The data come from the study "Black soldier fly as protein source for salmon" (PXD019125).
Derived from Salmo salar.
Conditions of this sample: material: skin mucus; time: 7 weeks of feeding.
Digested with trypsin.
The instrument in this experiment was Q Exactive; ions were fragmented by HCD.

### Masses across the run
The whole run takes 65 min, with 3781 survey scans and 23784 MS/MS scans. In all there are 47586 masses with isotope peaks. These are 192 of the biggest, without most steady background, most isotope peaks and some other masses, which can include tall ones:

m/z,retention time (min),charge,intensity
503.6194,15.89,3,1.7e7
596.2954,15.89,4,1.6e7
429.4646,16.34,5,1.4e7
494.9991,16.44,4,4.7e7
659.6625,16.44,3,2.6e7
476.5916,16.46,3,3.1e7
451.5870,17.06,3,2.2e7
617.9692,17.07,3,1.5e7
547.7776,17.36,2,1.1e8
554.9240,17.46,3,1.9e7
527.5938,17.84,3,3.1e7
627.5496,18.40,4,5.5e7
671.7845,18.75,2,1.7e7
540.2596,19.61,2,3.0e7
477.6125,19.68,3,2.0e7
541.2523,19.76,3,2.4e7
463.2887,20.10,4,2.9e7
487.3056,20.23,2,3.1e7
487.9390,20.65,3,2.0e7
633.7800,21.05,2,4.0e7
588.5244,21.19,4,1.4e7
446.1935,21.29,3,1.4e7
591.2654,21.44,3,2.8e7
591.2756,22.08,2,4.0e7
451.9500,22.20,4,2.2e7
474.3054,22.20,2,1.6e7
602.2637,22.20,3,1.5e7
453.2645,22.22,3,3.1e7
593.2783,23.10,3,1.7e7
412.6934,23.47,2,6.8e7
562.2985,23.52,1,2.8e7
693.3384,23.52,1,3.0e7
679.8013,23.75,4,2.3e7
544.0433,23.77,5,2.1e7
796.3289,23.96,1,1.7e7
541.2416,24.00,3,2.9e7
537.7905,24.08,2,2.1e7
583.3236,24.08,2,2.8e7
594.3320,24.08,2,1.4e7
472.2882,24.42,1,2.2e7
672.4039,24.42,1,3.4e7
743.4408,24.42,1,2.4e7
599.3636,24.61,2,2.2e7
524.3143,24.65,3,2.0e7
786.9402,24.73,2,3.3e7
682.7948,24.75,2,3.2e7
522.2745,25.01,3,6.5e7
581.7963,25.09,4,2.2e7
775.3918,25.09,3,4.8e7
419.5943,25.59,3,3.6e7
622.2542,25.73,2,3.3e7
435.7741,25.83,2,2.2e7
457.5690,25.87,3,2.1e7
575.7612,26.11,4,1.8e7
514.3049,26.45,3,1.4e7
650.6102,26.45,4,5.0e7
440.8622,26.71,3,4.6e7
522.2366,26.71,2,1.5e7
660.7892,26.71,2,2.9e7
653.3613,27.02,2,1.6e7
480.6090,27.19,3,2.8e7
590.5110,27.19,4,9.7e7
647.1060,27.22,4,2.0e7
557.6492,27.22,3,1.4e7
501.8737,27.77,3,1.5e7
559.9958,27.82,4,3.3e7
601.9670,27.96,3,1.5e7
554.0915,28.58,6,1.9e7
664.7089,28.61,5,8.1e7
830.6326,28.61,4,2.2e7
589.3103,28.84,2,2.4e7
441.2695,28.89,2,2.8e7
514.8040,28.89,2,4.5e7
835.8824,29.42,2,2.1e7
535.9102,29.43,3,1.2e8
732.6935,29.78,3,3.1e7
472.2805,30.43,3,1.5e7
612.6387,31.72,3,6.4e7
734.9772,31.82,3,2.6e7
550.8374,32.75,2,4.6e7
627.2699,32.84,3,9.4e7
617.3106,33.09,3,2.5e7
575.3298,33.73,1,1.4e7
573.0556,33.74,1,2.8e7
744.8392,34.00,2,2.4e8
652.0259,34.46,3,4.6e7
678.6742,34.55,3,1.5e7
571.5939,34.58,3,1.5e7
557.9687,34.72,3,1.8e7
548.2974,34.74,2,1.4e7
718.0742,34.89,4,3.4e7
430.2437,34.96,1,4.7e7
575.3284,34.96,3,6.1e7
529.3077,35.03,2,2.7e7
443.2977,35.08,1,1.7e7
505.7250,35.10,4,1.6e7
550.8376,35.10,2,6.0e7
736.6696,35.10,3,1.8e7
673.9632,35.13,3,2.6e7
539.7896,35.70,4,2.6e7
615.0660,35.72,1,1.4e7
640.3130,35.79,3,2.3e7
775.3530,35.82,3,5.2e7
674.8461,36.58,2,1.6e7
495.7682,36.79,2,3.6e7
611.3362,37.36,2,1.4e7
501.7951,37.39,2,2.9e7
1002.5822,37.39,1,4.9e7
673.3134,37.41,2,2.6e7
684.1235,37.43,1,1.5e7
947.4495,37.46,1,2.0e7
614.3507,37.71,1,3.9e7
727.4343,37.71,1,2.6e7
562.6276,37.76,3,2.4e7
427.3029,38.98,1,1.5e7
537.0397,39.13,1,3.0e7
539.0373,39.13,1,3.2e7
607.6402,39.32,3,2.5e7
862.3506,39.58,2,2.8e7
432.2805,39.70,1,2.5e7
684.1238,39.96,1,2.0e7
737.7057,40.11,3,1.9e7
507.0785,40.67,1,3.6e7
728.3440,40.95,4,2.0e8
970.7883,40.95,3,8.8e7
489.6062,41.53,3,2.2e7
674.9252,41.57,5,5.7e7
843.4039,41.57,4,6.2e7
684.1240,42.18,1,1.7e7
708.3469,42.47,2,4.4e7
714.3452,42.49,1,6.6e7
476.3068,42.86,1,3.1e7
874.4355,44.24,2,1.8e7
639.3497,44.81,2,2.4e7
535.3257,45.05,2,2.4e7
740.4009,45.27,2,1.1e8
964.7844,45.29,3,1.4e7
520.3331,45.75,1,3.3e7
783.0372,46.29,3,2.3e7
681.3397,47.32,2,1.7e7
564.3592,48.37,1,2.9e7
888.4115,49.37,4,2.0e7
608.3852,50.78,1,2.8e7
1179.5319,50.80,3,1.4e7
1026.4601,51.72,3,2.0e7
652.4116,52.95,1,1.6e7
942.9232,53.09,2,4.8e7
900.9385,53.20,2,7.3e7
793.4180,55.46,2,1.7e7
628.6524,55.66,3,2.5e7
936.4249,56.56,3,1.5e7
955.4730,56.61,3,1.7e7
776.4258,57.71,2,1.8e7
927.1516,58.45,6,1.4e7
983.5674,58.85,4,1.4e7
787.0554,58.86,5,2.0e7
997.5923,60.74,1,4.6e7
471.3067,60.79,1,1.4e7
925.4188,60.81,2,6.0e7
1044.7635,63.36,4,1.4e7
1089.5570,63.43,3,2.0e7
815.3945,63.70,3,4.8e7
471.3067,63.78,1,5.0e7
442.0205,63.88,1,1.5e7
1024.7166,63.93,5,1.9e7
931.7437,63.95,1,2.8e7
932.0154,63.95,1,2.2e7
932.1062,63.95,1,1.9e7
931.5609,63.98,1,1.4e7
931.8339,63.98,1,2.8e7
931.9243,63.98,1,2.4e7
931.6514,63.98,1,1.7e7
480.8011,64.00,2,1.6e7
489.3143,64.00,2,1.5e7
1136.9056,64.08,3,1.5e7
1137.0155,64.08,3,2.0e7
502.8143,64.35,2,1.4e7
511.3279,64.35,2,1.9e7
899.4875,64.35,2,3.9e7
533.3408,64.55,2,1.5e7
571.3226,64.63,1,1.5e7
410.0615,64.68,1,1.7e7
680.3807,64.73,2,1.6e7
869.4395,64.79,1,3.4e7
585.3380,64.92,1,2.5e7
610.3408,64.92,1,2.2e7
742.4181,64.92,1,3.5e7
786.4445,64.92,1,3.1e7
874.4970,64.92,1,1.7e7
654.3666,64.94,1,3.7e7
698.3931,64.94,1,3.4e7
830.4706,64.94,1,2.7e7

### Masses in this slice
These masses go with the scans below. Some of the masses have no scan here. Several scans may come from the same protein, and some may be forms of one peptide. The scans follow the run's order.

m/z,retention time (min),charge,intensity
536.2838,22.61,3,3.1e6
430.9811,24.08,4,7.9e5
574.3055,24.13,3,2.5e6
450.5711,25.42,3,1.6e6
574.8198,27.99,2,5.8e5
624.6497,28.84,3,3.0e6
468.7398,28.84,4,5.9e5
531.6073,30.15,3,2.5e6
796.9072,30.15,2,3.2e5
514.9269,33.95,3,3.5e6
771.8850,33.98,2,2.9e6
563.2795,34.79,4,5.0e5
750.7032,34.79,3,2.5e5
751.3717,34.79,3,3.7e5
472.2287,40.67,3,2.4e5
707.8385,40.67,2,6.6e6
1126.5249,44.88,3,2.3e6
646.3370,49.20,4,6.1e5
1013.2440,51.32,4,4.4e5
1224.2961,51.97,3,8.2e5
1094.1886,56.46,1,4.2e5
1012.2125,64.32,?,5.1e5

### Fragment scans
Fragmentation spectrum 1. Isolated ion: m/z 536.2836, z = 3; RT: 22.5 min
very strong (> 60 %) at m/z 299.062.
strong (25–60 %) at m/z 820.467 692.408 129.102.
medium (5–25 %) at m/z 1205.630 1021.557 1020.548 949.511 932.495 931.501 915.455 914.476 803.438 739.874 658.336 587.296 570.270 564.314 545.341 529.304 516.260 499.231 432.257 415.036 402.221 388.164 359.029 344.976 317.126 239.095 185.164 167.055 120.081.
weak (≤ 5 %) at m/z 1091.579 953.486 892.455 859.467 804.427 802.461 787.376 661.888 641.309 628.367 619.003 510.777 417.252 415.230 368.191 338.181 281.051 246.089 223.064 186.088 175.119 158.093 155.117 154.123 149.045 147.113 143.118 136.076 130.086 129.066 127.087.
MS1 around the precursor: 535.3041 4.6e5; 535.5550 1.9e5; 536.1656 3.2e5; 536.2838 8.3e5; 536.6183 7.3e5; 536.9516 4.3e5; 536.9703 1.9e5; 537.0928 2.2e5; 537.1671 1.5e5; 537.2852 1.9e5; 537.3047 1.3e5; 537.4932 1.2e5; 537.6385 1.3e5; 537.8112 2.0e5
Candidate: KAAMNAAEQFIREK
Confidence: 0.99
Marked peaks: Imm-F 120.08, b3-18^2 127.09, y1-18 129.10, y1-17 130.09, y1 147.11, int NA-28 158.09, int NA 186.09, int MN 246.09, int AMN 317.13, int AAMN 388.16, b4 402.22, y3-17 415.23, y3 432.26, b5-17 499.23, y8^2 510.78, b5 516.26, y4 545.34, b6-17 570.27, b6 587.30, b7-17 641.31, b7 658.34, y5 692.41, y13^2 739.87, b8 787.38, y6-18 802.46, y6-17 803.44, y6 820.47, y7-18 931.50, y7 949.51, y8 1020.55, y8 M+1 1021.56, y9 1091.58, y10 1205.63

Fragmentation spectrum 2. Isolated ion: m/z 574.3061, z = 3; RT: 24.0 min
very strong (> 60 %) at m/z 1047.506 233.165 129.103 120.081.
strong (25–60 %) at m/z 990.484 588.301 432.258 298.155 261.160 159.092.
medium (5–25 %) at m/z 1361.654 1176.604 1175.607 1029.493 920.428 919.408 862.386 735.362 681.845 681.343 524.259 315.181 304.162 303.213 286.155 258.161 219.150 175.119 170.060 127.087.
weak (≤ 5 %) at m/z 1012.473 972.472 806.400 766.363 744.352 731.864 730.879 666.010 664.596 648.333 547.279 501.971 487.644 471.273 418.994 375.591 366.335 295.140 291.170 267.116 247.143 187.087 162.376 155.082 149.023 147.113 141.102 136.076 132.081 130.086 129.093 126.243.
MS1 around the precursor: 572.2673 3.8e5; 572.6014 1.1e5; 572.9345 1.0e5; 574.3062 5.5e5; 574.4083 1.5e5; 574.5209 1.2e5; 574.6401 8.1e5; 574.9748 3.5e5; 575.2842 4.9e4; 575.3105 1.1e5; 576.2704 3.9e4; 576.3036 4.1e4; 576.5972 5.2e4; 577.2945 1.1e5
Candidate: IFVWKGPSASTDERK
Confidence: 0.99
Marked peaks: Imm-F 120.08, int GP-28 127.09, y1-18 129.10, y1-17 130.09, y1 147.11, int GP 155.08, Imm-W 159.09, int FV-28 219.15, a2 233.17, int FV 247.14, int VW-28 258.16, b2 261.16, int VW 286.16, y2 303.21, int WK 315.18, y3 432.26, int VWKG 471.27, y10^2 524.26, y4 547.28, y11^2 588.30, y5 648.33, y12^2 681.34, y13^2 730.88, y6 735.36, y7 806.40, y9-18 972.47, y9 990.48, y10-18 1029.49, y10 1047.51, y11 1175.61

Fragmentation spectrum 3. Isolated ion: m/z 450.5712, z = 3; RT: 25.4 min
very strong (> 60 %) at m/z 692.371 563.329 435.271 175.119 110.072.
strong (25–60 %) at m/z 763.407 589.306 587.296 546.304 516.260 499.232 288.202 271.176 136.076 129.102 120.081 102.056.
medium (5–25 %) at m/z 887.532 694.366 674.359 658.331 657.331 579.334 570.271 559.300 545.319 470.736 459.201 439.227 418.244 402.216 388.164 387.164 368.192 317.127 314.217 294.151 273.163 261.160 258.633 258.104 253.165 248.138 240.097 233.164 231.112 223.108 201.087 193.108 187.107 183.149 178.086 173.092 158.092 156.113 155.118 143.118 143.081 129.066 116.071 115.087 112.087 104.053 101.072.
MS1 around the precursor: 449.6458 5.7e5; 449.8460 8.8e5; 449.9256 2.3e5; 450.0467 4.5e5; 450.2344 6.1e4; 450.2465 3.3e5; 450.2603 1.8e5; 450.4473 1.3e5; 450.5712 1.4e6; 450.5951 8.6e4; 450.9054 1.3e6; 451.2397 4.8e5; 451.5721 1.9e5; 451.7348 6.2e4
Against scan 1, this peptide measures about 257.14 Da lighter. The peaks in common include scan 1's b4, b5, b6 and b7. Moved by the same mass: scan 1's y3 to 175.12 (y1 here), y4 to 288.20 (y2 here), y5 to 435.27 (y3 here), y6 to 563.33 (y4 here), y7 to 692.37 (y5 here).
Candidate: KAAMNAAEQFIR
Confidence: 0.99
Marked peaks: Imm-Q 101.07, Imm-E 102.06, Imm-M 104.05, Imm-R-17 112.09, int AA-28 115.09, Imm-F 120.08, int AA 143.08, y1-17 158.09, int AE-28 173.09, y1 175.12, int AE 201.09, int FI-28 233.16, b3-18 253.17, b5^2 258.63, int FI 261.16, b3 271.18, y2 288.20, b6^2 294.15, int AMN 317.13, int AAMN 388.16, b4 402.22, y3-17 418.24, y3 435.27, b5-17 499.23, b5 516.26, y4-18 545.32, y4-17 546.30, a6 559.30, y4 563.33, b6-17 570.27, b6 587.30, b7 658.33, y5-18 674.36, y5 692.37, y6 763.41

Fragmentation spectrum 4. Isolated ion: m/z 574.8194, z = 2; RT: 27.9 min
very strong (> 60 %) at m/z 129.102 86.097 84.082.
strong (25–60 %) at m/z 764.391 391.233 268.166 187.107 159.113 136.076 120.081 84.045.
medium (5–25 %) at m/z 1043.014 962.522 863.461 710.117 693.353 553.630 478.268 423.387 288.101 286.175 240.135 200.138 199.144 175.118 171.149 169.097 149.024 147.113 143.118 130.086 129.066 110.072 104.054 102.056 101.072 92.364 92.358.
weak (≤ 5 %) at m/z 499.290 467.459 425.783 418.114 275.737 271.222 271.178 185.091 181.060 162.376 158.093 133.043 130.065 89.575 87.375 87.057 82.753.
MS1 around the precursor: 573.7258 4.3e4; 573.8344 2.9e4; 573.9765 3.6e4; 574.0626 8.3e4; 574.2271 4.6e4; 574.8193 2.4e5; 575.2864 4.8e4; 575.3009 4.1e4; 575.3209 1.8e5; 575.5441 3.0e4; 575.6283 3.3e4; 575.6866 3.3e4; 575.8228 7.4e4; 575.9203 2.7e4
Candidate: VSVVAQSSPFK
Confidence: 0.99
Marked peaks: Imm-Q-17 84.05, Imm-K-17 84.08, Imm-Q 101.07, Imm-F 120.08, y1-18 129.10, y1-17 130.09, y1 147.11, a2 159.11, b2-18 169.10, b2 187.11, b3-18 268.17, b3 286.18, y3 391.23, y4 478.27, y6 693.35, y7 764.39, y8 863.46, y9 962.52

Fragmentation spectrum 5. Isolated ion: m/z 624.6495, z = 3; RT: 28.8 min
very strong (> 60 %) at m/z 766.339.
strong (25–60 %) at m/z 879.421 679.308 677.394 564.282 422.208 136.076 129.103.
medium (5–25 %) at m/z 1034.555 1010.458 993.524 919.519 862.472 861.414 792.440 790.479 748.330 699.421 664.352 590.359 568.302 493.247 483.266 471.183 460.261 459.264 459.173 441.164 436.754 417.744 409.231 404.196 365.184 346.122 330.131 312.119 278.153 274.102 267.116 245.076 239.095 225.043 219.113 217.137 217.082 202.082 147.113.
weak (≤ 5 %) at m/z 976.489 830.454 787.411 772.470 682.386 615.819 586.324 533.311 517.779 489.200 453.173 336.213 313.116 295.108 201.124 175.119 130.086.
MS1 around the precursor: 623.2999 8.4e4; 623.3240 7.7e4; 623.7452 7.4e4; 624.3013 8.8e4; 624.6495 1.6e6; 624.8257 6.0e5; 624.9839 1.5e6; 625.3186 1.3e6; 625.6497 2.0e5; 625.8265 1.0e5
Candidate: SNKKGALYMISDAAGSMK
Confidence: 0.99
Marked peaks: y1-18 129.10, y1-17 130.09, Imm-Y 136.08, y1 147.11, int IS 201.12, b2 202.08, int SDA 274.10, y2 278.15, y3 365.18, y4-18 404.20, y4 422.21, y5 493.25, y6 564.28, b6 586.32, y7 679.31, b7-17 682.39, b7 699.42, y8-18 748.33, y8 766.34, y9-18 861.41, b8 862.47, y9 879.42, b9-17 976.49, b9 993.52, y10 1010.46

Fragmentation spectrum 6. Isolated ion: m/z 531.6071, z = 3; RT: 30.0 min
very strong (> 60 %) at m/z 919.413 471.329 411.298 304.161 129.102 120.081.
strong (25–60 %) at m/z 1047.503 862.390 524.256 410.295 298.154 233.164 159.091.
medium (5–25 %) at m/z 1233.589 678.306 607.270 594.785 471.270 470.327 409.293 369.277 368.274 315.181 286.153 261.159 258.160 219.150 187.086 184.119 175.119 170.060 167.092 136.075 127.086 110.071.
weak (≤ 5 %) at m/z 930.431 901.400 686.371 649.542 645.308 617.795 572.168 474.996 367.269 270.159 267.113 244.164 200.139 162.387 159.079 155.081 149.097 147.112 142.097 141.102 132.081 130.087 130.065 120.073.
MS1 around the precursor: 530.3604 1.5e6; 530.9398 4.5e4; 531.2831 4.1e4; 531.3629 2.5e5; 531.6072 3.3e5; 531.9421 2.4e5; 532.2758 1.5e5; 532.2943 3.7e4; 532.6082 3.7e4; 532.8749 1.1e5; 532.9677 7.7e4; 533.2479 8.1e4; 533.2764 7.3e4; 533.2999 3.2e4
Compared with scan 2, the neutral mass is about 128.10 Da lighter. The peaks in common include scan 2's b2. Moved by the same mass: that scan's y2 to 175.12 (y1 here), y3 to 304.16 (y2 here), y6 to 607.27 (y5 here), y7 to 678.31 (y6 here), y9 to 862.39 (y8 here).
Candidate: IFVWKGPSASTDER
Confidence: 0.99
Marked peaks: Imm-F 120.08, int GP-28 127.09, int GP 155.08, Imm-W 159.09, y1 175.12, a2 233.16, b2 261.16, y2-18 286.15, y2 304.16, int WK 315.18, int VWKG 471.27, y10^2 524.26, y5 607.27, y6 678.31, y8 862.39, y9-18 901.40, y9 919.41, y10 1047.50, y11 1233.59

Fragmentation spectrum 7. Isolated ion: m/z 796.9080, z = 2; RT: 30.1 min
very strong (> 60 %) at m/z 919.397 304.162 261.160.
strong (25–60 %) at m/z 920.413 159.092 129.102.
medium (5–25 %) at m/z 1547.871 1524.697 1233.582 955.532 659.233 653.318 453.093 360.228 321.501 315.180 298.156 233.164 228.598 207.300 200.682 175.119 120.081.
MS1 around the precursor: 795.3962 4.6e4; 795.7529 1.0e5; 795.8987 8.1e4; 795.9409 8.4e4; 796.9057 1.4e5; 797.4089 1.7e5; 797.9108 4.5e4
Same neutral mass as scan 6, in a different charge state and at about the same time. Recurring here: that scan's b2, y1, y2 and y11.
Candidate: IFVWKGPSASTDER
Confidence: 0.90
Marked peaks: Imm-F 120.08, Imm-W 159.09, y1 175.12, a2 233.16, b2 261.16, y2 304.16, int WK 315.18, b3 360.23, y11 1233.58

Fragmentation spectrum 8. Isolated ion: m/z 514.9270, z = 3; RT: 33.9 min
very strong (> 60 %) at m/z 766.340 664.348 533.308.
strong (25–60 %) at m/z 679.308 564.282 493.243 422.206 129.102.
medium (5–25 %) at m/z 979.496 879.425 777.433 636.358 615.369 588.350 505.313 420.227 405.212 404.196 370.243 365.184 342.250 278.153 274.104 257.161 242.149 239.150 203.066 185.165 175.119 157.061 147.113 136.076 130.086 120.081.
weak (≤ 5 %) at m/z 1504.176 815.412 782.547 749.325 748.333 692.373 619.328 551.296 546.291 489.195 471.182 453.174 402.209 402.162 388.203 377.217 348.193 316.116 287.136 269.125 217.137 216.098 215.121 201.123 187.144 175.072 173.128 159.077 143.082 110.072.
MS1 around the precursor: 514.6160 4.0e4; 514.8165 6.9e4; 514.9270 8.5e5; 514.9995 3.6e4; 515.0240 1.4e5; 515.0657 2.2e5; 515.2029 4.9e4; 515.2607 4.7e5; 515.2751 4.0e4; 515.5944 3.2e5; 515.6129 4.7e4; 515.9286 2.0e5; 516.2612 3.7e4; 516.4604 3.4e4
Compared with scan 5, this peptide measures about 329.17 Da lighter. The peaks in common include scan 5's y2, y3, y4, y5, y6, y7, y8 and y9. Moved by the same mass: that scan's b6 to 257.16 (b3 here), b7 to 370.24 (b4 here), b8 to 533.31 (b5 here), b9 to 664.35 (b6 here).
Candidate: KGALYMISDAAGSMK
Confidence: 0.99
Marked peaks: b3-18^2 120.08, y1-18 129.10, y1-17 130.09, Imm-Y 136.08, int AA 143.08, y1 147.11, int IS-28 173.13, int SD-28 175.07, int IS 201.12, int SD 203.07, int AGS 216.10, b3-18 239.15, int GAL 242.15, b3 257.16, int SDA 274.10, y2 278.15, int AAGS 287.14, a4 342.25, int ALY 348.19, y3 365.18, b4 370.24, y4-18 404.20, int GALY 405.21, y4 422.21, y5 493.24, a5 505.31, b5 533.31, y6 564.28, a6 636.36, b6 664.35, y7 679.31, y8-18 748.33, y8 766.34, b7 777.43, y9 879.43, b9 979.50

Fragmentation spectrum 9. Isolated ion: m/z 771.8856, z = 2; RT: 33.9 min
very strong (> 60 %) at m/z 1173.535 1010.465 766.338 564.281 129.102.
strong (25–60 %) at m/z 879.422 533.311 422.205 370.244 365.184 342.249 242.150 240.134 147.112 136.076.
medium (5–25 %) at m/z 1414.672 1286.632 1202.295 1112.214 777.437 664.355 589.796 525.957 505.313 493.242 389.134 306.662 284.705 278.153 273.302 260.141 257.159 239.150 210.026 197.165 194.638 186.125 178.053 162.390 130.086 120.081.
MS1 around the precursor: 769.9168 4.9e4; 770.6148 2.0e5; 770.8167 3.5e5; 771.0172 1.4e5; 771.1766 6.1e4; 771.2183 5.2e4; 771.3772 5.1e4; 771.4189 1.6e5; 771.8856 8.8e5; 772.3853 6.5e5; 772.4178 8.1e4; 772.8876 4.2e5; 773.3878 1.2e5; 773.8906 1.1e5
The same neutral mass as scan 8, at another charge and at about the same time. Shared peaks include scan 8's y1, y2, y3, y4, y5, y6, y8 and y9.
Candidate: KGALYMISDAAGSMK
Confidence: 0.99
Marked peaks: y1-18 129.10, y1-17 130.09, Imm-Y 136.08, y1 147.11, b2 186.13, b3-18 239.15, b3-17 240.13, int GAL 242.15, b3 257.16, y2-18 260.14, y2 278.15, a4 342.25, y3 365.18, b4 370.24, y4 422.21, y5 493.24, a5 505.31, b5 533.31, y6 564.28, b12^2 589.80, b6 664.36, y8 766.34, b7 777.44, y9 879.42, y10 1010.47, y11 1173.54, y14 1414.67

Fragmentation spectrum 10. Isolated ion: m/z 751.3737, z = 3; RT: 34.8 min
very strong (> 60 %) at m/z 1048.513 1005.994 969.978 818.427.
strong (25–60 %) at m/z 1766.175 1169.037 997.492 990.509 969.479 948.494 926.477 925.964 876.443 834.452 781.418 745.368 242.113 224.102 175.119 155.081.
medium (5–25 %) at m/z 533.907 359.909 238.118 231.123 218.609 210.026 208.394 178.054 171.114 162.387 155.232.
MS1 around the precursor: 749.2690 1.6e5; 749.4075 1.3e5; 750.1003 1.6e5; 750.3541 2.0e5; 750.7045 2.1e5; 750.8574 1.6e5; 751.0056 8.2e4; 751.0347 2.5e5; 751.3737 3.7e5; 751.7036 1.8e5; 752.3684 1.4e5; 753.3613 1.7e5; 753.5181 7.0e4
Candidate: GPSASTDERKAAMNAAEQFIR selected as M+2
Confidence: 0.90
Marked peaks: b2 155.08, y1 175.12, b3-18 224.10, b3 242.11, y7 834.45, y16^2 925.96, y8 948.49, y17^2 969.48, y17^2 M+1 969.98, y19^2 1048.51

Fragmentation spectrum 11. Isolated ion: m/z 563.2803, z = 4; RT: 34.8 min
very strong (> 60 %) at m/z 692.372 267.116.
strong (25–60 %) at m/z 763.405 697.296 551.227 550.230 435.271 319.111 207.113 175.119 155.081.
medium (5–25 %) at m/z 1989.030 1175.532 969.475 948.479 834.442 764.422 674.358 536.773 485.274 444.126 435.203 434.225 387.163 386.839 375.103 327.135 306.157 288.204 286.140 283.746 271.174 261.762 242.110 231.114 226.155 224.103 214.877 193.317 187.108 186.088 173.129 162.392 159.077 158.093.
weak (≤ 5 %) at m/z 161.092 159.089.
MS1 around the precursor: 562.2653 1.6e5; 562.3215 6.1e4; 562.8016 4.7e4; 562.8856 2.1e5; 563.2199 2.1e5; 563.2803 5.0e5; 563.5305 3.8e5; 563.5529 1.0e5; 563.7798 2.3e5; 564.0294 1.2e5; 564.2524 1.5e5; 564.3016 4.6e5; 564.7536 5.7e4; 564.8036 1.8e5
Relative to scan 3, this peptide measures about 900.40 Da heavier. The peaks in common include that scan's y1, y2, y3, y5 and y6.
Candidate: GPSASTDERKAAMNAAEQFIR
Confidence: 0.99
Marked peaks: b2 155.08, y1-17 158.09, int SA 159.08, y1 175.12, int NA 186.09, b3-18 224.10, b3 242.11, y2-17 271.17, y2 288.20, y3 435.27, y5-18 674.36, y5 692.37, y6 763.41, y7 834.44, y8 948.48, y17^2 969.48

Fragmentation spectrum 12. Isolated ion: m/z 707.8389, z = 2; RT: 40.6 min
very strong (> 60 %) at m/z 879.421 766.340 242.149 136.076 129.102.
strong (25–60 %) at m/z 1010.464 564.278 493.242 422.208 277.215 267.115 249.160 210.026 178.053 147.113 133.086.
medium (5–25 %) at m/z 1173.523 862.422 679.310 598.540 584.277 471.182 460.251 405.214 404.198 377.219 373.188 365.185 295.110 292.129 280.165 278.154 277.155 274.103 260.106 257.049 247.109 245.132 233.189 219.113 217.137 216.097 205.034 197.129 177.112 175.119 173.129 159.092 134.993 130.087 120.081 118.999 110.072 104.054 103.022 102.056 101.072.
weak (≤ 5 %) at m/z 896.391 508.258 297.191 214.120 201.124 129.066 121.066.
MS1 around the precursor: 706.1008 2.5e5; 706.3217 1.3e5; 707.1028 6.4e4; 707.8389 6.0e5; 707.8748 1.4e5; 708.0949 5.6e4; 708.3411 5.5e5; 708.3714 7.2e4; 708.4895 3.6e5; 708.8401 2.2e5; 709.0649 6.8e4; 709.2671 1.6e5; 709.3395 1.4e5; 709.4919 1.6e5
Compared with scan 9, the neutral mass is about 128.09 Da lighter. Shared peaks include scan 9's y3, y4, y5, y6, y8, y9, y10 and y11. Shifted by that mass: that scan's b3 to 129.07 (b2 here), b4 to 242.15 (b3 here), b5 to 405.21 (b4 here).
Candidate: GALYMISDAAGSMK
Confidence: 0.99
Marked peaks: a2 101.07, Imm-M 104.05, b2 129.07, y1-18 129.10, y1-17 130.09, Imm-Y 136.08, y1 147.11, int IS-28 173.13, int IS 201.12, int AGS 216.10, int MI-28 217.14, b3 242.15, int MI 245.13, int LY-28 249.16, int YM-28 267.12, int SDA 274.10, int LY 277.16, y2 278.15, int YM 295.11, y3 365.19, a4 377.22, y4-18 404.20, b4 405.21, y4 422.21, y5 493.24, y6 564.28, y7 679.31, y8 766.34, y9 879.42, y10 1010.46, y11 1173.52

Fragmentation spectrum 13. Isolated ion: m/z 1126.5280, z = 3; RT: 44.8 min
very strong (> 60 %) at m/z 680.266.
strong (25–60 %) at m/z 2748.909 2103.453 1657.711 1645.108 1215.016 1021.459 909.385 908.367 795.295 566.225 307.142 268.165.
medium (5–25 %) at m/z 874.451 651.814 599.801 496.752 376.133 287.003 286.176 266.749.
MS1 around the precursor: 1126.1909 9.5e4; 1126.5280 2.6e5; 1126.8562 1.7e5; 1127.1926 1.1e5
Candidate: VSVVAQSSPFKQEMLSPSEC[Carbamidomethyl]YILDNGSDC[Carbamidomethyl]K selected as M+2
Confidence: 0.90
Marked peaks: b3-18 268.17, b3 286.18, y2 307.14, y5 566.23, y6 680.27, y7 795.30, y8 908.37, y9 1021.46

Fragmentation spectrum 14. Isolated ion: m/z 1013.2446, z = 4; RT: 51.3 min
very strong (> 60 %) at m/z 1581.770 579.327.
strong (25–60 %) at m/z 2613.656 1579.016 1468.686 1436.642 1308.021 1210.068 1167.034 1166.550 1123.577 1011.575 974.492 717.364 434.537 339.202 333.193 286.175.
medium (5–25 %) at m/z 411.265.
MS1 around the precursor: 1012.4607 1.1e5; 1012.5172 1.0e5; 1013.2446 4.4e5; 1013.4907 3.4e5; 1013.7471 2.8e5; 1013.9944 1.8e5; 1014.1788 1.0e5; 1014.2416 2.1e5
Candidate: VSVVAQSSPFKQEMLSPSEC[Carbamidomethyl]YILDNGSDC[Carbamidomethyl]KIFVWK selected as M+1
Confidence: 0.60
Marked peaks: b3 286.18, y2 333.19, y4 579.33, y12 1468.69, y13 1581.77

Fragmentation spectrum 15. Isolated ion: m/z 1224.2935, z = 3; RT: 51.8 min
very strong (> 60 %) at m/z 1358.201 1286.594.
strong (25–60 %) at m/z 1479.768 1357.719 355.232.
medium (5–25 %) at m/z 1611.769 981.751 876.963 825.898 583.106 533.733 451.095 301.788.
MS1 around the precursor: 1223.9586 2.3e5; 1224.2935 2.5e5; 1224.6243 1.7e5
Candidate: LQIVEEGGEPEAIINALGPKPN[Deamidated]IPAGTPDDETVER selected as M+1
Confidence: 0.30
Could also be: LQIVEEGGEPEAIINALGPKPNIPAGTPDDETVER selected as M+2 (confidence 0.20); LQIVEEGGEPEAIIN[Deamidated]ALGPKPNIPAGTPDDETVER selected as M+1 (confidence 0.05)
Either deamidation, or the instrument picked a heavier isotope.
Marked peaks for the first candidate: b3 355.23, y12 1286.59, y26^2 1358.20, y15 1611.77

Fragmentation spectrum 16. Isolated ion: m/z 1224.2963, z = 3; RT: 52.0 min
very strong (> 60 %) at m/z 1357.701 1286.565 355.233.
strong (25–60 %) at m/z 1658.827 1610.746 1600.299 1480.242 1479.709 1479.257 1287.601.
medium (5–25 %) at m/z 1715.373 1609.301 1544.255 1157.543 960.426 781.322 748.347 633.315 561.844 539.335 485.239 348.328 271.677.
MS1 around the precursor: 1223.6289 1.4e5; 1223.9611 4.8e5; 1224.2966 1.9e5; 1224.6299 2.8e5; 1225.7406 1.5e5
Candidate: LQIVEEGGEPEAIINALGPKPNIPAGTPDDETVER selected as M+2
Confidence: 0.60
Marked peaks: b3 355.23, y5 633.32, y6 748.35, y8 960.43, y12 1286.57, y26^2 1357.70, y29^2 1479.26, y15 1610.75

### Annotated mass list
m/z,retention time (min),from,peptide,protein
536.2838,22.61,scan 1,KAAMNAAEQFIREK,Gelsolin (A0A1S3PAL0)
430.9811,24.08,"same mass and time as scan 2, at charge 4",IFVWKGPSASTDERK,Gelsolin (A0A1S3PAL0)
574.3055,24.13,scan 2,IFVWKGPSASTDERK,Gelsolin (A0A1S3PAL0)
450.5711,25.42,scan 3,KAAMNAAEQFIR,Gelsolin (A0A1S3PAL0)
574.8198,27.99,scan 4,VSVVAQSSPFK,Gelsolin (A0A1S3PAL0)
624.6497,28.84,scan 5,SNKKGALYMISDAAGSMK,Gelsolin (A0A1S3PAL0)
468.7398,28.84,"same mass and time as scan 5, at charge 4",SNKKGALYMISDAAGSMK,Gelsolin (A0A1S3PAL0)
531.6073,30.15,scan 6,IFVWKGPSASTDER,Gelsolin (A0A1S3PAL0)
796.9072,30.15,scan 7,IFVWKGPSASTDER,Gelsolin (A0A1S3PAL0)
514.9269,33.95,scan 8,KGALYMISDAAGSMK,Gelsolin (A0A1S3PAL0)
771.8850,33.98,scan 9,KGALYMISDAAGSMK,Gelsolin (A0A1S3PAL0)
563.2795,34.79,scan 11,GPSASTDERKAAMNAAEQFIR,Gelsolin (A0A1S3PAL0)
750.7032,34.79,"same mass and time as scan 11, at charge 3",GPSASTDERKAAMNAAEQFIR,Gelsolin (A0A1S3PAL0)
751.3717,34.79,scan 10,GPSASTDERKAAMNAAEQFIR selected as M+2,Gelsolin (A0A1S3PAL0)
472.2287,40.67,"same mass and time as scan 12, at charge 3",GALYMISDAAGSMK,Gelsolin (A0A1S3PAL0)
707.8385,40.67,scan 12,GALYMISDAAGSMK,Gelsolin (A0A1S3PAL0)
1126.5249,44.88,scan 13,VSVVAQSSPFKQEMLSPSEC[Carbamidomethyl]YILDNGSDC[Carbamidomethyl]K selected as M+2,Gelsolin (A0A1S3PAL0)
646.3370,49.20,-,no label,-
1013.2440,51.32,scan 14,VSVVAQSSPFKQEMLSPSEC[Carbamidomethyl]YILDNGSDC[Carbamidomethyl]KIFVWK selected as M+1 (uncertain),"Gelsolin (A0A1S3PAL0), if the peptide is right"
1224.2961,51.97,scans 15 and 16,LQIVEEGGEPEAIINALGPKPNIPAGTPDDETVER selected as M+2 (uncertain),"Gelsolin (A0A1S3PAL0), if the peptide is right"
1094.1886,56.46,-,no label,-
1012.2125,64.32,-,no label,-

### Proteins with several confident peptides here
- Scans 1, 2, 3, 4, 5, 6, 7, 8, 9, 10, 11, 12 and 13: 10 peptides of Gelsolin (LOC106584171, A0A1S3PAL0). These scans cover residues 237-312 of its 720 residues. Scans 14, 15 and 16 may belong here too.